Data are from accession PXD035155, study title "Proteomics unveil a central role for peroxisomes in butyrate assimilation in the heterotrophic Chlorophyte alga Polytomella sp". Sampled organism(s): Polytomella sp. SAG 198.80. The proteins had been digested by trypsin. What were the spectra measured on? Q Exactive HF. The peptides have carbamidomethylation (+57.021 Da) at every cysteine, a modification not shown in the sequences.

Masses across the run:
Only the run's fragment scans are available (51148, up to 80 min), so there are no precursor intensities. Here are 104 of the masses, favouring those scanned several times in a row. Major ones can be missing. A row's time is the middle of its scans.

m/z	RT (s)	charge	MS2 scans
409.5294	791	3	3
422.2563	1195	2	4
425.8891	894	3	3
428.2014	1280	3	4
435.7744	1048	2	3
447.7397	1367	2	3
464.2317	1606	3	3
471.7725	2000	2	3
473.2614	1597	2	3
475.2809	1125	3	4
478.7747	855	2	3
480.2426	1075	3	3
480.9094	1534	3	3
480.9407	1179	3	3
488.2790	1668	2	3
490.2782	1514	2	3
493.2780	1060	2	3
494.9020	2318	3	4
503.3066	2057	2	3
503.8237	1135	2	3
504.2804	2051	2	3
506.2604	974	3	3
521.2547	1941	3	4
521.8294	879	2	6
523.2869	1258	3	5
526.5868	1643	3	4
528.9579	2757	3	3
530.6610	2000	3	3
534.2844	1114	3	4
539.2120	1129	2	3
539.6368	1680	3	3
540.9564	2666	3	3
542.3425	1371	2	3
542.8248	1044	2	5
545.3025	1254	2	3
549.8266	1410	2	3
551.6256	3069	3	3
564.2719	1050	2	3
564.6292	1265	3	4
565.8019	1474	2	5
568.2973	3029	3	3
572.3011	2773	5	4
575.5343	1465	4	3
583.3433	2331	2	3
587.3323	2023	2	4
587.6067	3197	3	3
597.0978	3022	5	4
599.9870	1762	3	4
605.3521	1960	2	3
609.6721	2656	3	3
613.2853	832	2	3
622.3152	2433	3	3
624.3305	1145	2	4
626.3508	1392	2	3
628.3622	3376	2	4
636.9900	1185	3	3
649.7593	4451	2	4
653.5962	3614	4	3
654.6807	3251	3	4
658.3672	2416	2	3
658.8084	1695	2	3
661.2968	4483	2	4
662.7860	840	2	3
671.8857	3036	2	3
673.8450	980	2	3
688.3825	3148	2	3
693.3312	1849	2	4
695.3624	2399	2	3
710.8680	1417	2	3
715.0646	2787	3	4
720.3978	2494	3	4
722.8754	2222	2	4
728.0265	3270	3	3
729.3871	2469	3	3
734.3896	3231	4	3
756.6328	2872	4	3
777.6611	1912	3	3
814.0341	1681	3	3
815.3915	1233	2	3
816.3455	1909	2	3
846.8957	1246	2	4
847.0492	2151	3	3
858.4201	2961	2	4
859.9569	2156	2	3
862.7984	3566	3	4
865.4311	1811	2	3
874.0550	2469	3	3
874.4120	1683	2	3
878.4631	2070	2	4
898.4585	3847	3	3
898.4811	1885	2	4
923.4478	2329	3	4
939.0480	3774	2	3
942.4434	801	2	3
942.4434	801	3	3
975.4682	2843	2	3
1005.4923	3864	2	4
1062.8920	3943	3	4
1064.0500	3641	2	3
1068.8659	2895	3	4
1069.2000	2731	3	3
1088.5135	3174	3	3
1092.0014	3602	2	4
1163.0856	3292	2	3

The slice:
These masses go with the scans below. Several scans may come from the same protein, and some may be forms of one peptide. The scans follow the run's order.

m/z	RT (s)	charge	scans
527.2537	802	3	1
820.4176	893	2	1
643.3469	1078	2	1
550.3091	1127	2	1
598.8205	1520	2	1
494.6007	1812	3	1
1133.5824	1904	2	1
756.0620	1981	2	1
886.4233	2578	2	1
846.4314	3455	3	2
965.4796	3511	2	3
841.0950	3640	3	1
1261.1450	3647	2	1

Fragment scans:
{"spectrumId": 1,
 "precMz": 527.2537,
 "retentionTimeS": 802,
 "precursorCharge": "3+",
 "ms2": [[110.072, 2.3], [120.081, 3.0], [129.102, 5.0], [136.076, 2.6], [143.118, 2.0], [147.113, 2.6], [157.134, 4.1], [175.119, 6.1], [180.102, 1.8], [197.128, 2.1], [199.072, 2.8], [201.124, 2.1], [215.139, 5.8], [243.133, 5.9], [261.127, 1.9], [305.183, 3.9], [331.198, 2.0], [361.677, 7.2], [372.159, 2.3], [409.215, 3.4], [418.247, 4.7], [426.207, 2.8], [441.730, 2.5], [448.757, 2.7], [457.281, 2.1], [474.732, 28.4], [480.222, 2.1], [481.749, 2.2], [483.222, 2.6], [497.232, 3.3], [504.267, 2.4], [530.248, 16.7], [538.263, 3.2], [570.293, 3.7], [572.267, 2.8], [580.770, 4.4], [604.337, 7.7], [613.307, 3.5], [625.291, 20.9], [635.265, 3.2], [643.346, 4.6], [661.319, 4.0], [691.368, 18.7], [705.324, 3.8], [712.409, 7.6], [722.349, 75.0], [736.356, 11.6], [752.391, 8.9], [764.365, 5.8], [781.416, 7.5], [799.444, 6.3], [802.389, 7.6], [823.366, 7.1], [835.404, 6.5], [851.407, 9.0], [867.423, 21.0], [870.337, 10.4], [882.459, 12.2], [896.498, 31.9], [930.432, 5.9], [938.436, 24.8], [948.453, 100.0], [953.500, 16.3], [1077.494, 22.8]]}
Assigned peaks: 175.119 y1 +R | 418.247 y3 +KD | 604.337 y5 +SV | 691.368 y6 +S | 851.407 y7 +C | 426.207 y7(2+) | 948.453 y8 +P | 474.732 y8(2+) | 1077.494 y9 +E | 243.133 b2 +LE | 930.432 y8-H2O | 530.248 y9-H2O(2+) | 215.139 a2
What it could be:
* LEIM(+15.99)EPCSSVKDR 99%
From: Cysteine synthase (A6XGU9, Polytomella parva)

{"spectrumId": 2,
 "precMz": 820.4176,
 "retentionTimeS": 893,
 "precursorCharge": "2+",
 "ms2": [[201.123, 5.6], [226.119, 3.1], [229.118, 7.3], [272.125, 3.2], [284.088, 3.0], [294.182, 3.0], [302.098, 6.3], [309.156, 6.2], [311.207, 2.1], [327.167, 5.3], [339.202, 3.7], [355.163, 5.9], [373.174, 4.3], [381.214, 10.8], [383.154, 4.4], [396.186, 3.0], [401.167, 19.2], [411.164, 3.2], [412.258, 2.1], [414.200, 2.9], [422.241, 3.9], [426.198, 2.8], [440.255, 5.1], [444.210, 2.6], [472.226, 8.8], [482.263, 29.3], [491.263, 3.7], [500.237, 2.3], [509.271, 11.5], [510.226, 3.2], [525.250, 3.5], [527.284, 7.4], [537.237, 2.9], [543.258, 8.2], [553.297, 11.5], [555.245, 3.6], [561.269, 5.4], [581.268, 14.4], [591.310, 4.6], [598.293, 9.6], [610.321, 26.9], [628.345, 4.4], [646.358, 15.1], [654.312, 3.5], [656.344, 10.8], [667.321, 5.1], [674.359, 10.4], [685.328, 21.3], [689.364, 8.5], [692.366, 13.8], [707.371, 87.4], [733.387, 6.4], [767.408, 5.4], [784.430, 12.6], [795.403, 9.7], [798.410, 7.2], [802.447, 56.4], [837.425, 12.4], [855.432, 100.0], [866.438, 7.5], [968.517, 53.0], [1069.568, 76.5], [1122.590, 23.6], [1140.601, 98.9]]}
Assigned peaks: no assignments
What it could be: no reliable match

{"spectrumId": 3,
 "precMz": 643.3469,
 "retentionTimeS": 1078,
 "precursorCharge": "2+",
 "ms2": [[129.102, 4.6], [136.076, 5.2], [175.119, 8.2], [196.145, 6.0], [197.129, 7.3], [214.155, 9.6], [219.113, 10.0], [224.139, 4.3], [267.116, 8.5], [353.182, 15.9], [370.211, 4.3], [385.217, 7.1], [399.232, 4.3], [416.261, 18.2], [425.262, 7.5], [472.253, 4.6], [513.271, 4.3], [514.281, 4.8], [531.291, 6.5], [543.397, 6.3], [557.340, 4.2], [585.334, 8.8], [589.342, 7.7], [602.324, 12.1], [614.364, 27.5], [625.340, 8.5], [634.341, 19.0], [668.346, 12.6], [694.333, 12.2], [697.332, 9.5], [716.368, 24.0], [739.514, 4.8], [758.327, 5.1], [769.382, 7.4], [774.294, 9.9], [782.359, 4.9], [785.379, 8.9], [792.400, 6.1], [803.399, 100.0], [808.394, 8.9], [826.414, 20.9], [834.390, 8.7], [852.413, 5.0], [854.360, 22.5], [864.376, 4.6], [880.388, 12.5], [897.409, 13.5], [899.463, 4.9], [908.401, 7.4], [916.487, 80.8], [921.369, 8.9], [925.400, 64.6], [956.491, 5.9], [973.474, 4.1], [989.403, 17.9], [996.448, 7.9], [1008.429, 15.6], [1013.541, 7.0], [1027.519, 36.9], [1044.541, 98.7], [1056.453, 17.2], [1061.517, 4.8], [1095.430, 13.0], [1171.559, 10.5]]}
Assigned peaks: 175.119 y1 +R | 416.261 y3 +LQ | 531.291 y4 +D | 602.324 y5 +A | 716.368 y6 +N | 803.399 y7 +S | 916.487 y8 +L | 1044.541 y9 +Q | 370.211 b3 +QIQ | 399.232 y3-NH3 | 513.271 y4-H2O | 899.463 y8-NH3 | 1027.519 y9-NH3 | 224.139 b2-H2O | 353.182 b3-NH3 | 852.413 b8-H2O | 214.155 a2 | 634.341 precursor-H2O(2+)
What it could be:
* QIQLSNADLQR 99%
From: Uncharacterized protein (PPAR00522_LOCUS19478, A0A7S0VFV0, Polytomella parva)

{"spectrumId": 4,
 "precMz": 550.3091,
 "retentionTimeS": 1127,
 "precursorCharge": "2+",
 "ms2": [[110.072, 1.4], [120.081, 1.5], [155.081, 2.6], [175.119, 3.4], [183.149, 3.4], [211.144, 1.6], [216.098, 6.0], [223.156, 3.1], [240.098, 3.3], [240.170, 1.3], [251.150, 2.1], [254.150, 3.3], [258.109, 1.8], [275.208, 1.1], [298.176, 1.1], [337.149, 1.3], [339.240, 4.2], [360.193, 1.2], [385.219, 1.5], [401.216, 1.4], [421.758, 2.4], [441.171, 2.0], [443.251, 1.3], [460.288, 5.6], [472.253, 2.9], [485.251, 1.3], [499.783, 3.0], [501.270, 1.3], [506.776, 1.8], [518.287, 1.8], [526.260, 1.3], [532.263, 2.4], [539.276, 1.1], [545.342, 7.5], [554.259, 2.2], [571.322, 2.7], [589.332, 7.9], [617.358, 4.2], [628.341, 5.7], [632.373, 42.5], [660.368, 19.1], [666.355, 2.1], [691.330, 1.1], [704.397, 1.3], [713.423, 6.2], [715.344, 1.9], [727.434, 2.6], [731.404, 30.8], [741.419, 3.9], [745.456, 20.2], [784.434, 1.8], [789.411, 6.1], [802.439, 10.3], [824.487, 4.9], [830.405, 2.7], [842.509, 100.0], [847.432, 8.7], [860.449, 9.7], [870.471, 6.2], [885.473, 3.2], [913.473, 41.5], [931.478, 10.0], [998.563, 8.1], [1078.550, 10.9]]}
Assigned peaks: 175.119 y1 +R | 545.342 y5 | 632.373 y6 +S | 745.456 y7 +L | 842.509 y8 +P | 421.758 y8(2+) | 258.109 b2 +EQ | 240.098 b2-H2O | 337.149 b3-H2O | 183.149 internal PL-CO | 211.144 internal PL | 298.176 internal PLS
What it could be:
* EQPLSGTVLR 99%
From: 20 kDa chaperonin, chloroplastic (PPAR00522_LOCUS6160, A0A7S0UWH3, Polytomella parva)

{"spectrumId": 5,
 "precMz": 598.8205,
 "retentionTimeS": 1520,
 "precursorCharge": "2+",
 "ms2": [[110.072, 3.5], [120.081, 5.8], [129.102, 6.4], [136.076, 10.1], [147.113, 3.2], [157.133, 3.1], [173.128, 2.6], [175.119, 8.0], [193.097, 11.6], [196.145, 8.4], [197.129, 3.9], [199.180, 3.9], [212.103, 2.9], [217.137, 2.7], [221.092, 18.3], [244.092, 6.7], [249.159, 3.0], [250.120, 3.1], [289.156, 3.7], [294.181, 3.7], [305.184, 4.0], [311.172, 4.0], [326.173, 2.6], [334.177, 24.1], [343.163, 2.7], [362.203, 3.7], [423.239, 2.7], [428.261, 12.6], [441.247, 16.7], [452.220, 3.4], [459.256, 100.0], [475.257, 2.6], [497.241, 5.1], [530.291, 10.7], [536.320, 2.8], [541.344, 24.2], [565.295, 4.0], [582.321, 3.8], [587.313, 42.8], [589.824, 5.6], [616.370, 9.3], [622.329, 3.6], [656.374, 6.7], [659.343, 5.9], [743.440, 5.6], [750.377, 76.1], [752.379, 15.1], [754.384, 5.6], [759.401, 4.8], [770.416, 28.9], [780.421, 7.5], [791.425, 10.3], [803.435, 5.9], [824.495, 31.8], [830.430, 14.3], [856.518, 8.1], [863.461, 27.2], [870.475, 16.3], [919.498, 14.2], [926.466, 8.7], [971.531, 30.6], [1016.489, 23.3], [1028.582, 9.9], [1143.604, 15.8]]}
Assigned peaks: 147.113 y1 +K | 305.184 y3 +TG | 362.203 y4 +G | 459.256 y5 +P | 530.291 y6 +A | 587.313 y7 +G | 750.377 y8 +Y | 863.461 y9 +L | 221.092 b2 +GY | 334.177 b3 +L | 129.102 y1-H2O | 441.247 y5-H2O | 193.097 a2 | 136.076 Y immonium
What it could be:
* GYLLYGAPGTGK 99%
From: BCS1 N-terminal domain-containing protein (PPAR00522_LOCUS8688, A0A7S0YIH0, Polytomella parva)

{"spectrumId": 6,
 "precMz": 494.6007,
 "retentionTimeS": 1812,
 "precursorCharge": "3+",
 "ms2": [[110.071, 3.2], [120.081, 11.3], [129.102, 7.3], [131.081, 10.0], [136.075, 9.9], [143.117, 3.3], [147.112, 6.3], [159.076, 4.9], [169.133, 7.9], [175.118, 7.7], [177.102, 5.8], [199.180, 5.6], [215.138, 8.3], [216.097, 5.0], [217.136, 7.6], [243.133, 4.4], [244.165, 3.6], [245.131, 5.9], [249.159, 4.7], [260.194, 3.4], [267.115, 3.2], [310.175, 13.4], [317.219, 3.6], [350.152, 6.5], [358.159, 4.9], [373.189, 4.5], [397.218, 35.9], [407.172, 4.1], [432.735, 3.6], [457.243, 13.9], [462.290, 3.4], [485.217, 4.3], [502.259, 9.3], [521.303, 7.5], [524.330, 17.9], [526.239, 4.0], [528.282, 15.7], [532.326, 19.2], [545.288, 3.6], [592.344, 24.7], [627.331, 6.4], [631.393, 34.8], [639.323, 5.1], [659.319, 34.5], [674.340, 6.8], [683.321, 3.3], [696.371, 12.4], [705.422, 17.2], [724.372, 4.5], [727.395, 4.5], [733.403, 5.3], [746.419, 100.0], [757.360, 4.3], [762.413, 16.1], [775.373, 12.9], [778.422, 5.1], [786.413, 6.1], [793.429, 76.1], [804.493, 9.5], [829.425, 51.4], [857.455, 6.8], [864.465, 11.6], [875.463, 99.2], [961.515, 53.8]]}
Assigned peaks: 175.118 y1 +R | 524.330 y4 +HVL | 696.371 y6 +GD | 793.429 y7 +P | 397.218 y7(2+) | 864.465 y8 +A | 432.735 y8(2+) | 961.515 y9 +P | 245.131 b2 +IM | 786.413 b7 | 217.136 a2 | 110.071 H immonium | 136.075 Y immonium
What it could be:
* IMYLPAPGDHVLR 99%
From: BCS1 N-terminal domain-containing protein (PPAR00522_LOCUS8688, A0A7S0YIH0, Polytomella parva)

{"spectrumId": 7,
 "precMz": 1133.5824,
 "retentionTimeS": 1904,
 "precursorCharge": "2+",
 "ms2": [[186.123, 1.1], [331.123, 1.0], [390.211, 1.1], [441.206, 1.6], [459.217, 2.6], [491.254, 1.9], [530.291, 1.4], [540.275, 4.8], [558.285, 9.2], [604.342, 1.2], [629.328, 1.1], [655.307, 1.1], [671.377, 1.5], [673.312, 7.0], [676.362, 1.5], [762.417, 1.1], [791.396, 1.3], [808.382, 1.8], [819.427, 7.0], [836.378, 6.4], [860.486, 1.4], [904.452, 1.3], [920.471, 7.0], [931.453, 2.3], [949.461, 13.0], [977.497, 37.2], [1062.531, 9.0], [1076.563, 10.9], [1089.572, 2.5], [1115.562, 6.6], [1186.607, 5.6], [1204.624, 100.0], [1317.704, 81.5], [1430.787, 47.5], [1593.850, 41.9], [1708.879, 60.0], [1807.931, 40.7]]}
Assigned peaks: 390.211 y4 | 491.254 y5 +T | 604.342 y6 +I | 819.427 y9 +GGT | 920.471 y10 +T | 977.497 y11 +G | 1076.563 y12 +V | 1204.624 y14 +AG | 1317.704 y15 +I | 1430.787 y16 +L | 1593.850 y17 +Y | 1708.879 y18 +D | 1807.931 y19 +V | 331.123 b4 | 459.217 b5 +K | 558.285 b6 +V | 673.312 b7 +D | 836.378 b8 +Y | 949.461 b9 +L | 1062.531 b10 +I | 1186.607 y14-H2O | 441.206 b5-H2O | 540.275 b6-H2O | 655.307 b7-H2O | 931.453 b9-H2O | 1115.562 b11-H2O | 530.291 a6 | 808.382 a8 | 186.123 internal GK
What it could be:
* GTDGKVDYLIAGVGTGGTITGTGR 99%
From: Cysteine synthase (A6XGU9, Polytomella parva)

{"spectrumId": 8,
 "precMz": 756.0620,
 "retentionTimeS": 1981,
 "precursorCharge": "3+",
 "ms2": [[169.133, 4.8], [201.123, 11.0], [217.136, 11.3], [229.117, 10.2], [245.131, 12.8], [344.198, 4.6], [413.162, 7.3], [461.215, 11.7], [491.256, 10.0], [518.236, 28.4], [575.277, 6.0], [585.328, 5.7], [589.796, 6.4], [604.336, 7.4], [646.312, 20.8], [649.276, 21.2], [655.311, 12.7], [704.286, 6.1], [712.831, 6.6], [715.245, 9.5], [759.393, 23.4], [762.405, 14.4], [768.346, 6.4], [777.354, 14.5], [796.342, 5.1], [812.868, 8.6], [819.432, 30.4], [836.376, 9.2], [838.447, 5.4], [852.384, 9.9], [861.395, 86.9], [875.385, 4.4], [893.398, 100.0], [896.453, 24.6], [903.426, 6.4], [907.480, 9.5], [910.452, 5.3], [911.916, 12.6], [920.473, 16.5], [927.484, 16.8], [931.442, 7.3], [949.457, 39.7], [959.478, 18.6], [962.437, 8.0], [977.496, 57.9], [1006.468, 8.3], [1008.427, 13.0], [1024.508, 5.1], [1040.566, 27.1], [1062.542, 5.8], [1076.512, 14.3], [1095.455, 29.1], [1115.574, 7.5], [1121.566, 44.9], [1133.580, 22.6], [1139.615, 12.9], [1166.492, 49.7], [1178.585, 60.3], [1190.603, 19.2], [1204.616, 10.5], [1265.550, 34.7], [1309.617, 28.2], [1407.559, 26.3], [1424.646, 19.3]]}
The same neutral mass as scan 7, in a different charge state. Recurring here: scan 7's b9, b10, y5, y6, y9, y10, y11 and y14.
Assigned peaks: 491.256 y5 | 604.336 y6 +I | 762.405 y8 +GT | 819.432 y9 +G | 920.473 y10 +T | 977.496 y11 +G | 1204.616 y14 +AGV | 836.376 b8 | 949.457 b9 +L | 1062.542 b10 +I | 1133.580 b11 +A | 1190.603 b12 +G | 959.478 y11-H2O | 655.311 b7-H2O | 931.442 b9-H2O | 1115.574 b11-H2O
What it could be:
* GTDGKVDYLIAGVGTGGTITGTGR 90%
From: Cysteine synthase (A6XGU9, Polytomella parva)
Another precursor seems to contribute: DLITTPAEDMGPQHLAAEAER (3+, m/z 755.69): 229.117 b2 | 575.277 y5 | 646.312 y6 | 759.393 y7 | 896.453 y8 | 1024.508 y9 | 1121.566 y10 | 1178.585 y11 | 1309.617 y12 | 1424.646 y13

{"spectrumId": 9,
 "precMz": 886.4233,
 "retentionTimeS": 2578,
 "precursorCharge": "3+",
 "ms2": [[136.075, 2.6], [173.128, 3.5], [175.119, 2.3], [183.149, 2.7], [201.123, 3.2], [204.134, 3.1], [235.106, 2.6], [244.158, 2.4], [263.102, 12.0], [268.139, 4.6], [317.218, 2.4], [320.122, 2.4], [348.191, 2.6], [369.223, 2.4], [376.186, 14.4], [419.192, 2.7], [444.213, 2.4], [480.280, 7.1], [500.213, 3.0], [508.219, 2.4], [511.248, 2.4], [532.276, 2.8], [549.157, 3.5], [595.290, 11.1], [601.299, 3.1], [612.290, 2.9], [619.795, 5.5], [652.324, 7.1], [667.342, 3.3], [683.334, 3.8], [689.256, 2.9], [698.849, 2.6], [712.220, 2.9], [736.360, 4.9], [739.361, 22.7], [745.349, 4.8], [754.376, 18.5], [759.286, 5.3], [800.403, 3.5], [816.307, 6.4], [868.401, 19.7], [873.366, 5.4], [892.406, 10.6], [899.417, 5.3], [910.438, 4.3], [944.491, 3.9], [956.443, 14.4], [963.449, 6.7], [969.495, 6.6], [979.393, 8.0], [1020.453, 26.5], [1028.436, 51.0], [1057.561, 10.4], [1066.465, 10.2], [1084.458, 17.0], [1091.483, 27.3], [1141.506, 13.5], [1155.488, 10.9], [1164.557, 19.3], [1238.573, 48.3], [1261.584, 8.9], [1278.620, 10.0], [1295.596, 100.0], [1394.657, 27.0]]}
Assigned peaks: no assignments
What it could be: none found

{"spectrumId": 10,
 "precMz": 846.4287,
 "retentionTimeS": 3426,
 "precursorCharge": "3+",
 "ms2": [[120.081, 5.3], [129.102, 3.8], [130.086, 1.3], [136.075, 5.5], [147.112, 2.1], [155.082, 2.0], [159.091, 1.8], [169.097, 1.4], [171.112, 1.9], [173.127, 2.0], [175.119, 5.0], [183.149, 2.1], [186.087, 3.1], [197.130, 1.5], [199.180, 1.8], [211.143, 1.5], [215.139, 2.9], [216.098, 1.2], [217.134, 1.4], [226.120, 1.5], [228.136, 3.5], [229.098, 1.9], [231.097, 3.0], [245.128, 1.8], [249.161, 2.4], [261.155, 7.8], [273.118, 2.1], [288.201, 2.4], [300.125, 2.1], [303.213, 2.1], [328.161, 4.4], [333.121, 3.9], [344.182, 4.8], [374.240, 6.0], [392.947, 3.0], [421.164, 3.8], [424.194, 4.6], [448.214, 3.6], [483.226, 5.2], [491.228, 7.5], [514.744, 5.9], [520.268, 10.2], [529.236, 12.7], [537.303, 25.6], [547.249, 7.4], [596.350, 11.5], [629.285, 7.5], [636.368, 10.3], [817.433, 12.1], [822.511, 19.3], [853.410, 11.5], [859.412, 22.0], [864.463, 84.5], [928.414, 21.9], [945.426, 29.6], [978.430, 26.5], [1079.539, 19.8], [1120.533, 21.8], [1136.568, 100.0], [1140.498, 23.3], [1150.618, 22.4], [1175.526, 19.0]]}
Assigned peaks: 147.112 y1 +K | 261.155 y2 +N | 374.240 y3 +L | 537.303 y4 +Y | 636.368 y5 +V | 864.463 y7 +PM | 1079.539 y9 +NT | 1136.568 y10 +G | 186.087 b2 +AN | 333.121 b3 +M(+15.99) | 547.249 b5 +TI | 1175.526 b11 | 129.102 y1-H2O | 130.086 y1-NH3 | 520.268 y4-NH3 | 529.236 b5-H2O | 928.414 b9-NH3 | 171.112 internal IG | 197.130 internal TI-H2O | 215.139 internal TI | 216.098 internal NT | 229.098 internal PM | 231.097 internal TE | 273.118 internal GNT | 328.161 internal NNV | 344.182 internal TEL | 491.228 internal PMVY | 136.075 Y immonium
What it could be:
* ANM(+15.99)TIANNVTELIGNTPMVYLNK 99%
From: Cysteine synthase (A6XGU9, Polytomella parva)

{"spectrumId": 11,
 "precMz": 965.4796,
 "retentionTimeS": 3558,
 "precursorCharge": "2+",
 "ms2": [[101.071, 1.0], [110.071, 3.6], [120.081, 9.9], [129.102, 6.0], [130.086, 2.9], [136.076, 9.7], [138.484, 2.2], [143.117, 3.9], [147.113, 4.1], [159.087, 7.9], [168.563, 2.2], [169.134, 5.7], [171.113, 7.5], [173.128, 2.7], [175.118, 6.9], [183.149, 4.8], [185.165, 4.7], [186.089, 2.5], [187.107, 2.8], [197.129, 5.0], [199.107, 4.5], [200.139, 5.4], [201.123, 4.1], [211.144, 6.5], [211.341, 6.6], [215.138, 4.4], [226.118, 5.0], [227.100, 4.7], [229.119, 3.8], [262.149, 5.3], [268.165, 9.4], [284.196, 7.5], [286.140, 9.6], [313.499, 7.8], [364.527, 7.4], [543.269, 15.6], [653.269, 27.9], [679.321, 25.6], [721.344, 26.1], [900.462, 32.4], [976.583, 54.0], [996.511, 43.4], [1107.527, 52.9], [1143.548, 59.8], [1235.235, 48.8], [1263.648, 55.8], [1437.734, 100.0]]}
Assigned peaks: no assignments
What it could be: no peptide assigned

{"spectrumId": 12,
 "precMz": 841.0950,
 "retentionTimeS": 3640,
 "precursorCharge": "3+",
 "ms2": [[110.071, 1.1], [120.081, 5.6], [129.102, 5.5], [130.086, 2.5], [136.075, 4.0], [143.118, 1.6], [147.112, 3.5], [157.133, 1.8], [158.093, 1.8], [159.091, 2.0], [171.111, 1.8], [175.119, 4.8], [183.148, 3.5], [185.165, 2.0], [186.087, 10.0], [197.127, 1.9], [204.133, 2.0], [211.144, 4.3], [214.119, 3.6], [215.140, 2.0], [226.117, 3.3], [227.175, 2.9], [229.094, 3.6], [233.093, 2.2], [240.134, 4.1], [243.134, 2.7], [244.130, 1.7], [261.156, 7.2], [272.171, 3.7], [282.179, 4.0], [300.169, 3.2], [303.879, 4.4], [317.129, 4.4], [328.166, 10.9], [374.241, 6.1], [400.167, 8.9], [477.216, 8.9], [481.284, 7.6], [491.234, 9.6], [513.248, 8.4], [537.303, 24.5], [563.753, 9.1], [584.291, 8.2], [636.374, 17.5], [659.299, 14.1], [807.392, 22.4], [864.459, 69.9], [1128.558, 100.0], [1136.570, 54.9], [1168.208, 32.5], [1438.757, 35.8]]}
Relative to scan 10, this peptide measures about 16.00 Da lighter. Shared peaks include scan 10's b2, y1, y2, y3, y4, y5, y7 and y10. Moved by the same mass: that scan's b3 to 317.129.
Assigned peaks: 147.112 y1 +K | 261.156 y2 +N | 374.241 y3 +L | 537.303 y4 +Y | 636.374 y5 +V | 864.459 y7 +PM | 1136.570 y10 +GNT | 186.087 b2 +AN | 317.129 b3 +M | 129.102 y1-H2O | 130.086 y1-NH3 | 244.130 y2-NH3 | 400.167 b4-H2O | 513.248 b5-H2O | 584.291 b6-H2O | 158.093 a2 | 143.118 internal IG-CO | 171.111 internal IG | 197.127 internal TI-H2O | 214.119 internal NV | 215.140 internal TI | 227.175 internal LI | 229.094 internal NN | 233.093 internal MT | 243.134 internal EL | 491.234 internal PMVY | 136.075 Y immonium
What it could be:
* ANMTIANNVTELIGNTPMVYLNK 90%
From: Cysteine synthase (A6XGU9, Polytomella parva)

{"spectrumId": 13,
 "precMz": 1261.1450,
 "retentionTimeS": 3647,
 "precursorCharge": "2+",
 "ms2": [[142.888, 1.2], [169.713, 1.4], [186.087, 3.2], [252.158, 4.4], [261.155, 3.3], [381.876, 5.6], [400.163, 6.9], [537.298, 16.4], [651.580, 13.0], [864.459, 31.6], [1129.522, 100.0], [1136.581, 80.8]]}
The same neutral mass as scan 12, at another charge and at about the same time. The peaks in common include that scan's b2, y2, y4, y7 and y10.
Assigned peaks: 261.155 y2 +NK | 537.298 y4 +YL | 864.459 y7 +PMV | 1136.581 y10 +GNT | 186.087 b2 +AN | 400.163 b4-H2O
What it could be:
* ANMTIANNVTELIGNTPMVYLNK 60%
* something else 40%
From: Cysteine synthase (A6XGU9, Polytomella parva), if the peptide is right

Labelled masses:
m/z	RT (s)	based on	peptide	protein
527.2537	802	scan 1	LEIM(+15.99)EPCSSVKDR	Cysteine synthase (A6XGU9)
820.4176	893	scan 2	unknown	-
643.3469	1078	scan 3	QIQLSNADLQR	Uncharacterized protein (A0A7S0VFV0)
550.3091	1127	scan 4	EQPLSGTVLR	20 kDa chaperonin, chloroplastic (A0A7S0UWH3)
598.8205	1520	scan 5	GYLLYGAPGTGK	BCS1 N-terminal domain-containing protein (A0A7S0YIH0)
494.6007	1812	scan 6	IMYLPAPGDHVLR	BCS1 N-terminal domain-containing protein (A0A7S0YIH0)
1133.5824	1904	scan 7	GTDGKVDYLIAGVGTGGTITGTGR	Cysteine synthase (A6XGU9)
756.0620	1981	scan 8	GTDGKVDYLIAGVGTGGTITGTGR	Cysteine synthase (A6XGU9)
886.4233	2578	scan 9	unknown	-
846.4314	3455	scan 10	ANM(+15.99)TIANNVTELIGNTPMVYLNK	Cysteine synthase (A6XGU9)
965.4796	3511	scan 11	unknown	-
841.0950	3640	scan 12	ANMTIANNVTELIGNTPMVYLNK	Cysteine synthase (A6XGU9)
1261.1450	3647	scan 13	ANMTIANNVTELIGNTPMVYLNK (uncertain)	Cysteine synthase (A6XGU9), if the peptide is right

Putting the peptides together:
- Scans 1, 7, 8, 10 and 12: 3 peptides of Cysteine synthase (A6XGU9, Polytomella parva). These scans cover residues 12-34, 47-59 and 179-202 of its 203 residues. Scan 13 may belong here too.
- Scans 5 and 6: 2 peptides of BCS1 N-terminal domain-containing protein (PPAR00522_LOCUS8688, A0A7S0YIH0, Polytomella parva). These scans cover residues 132-144 and 263-274 of its 344 residues.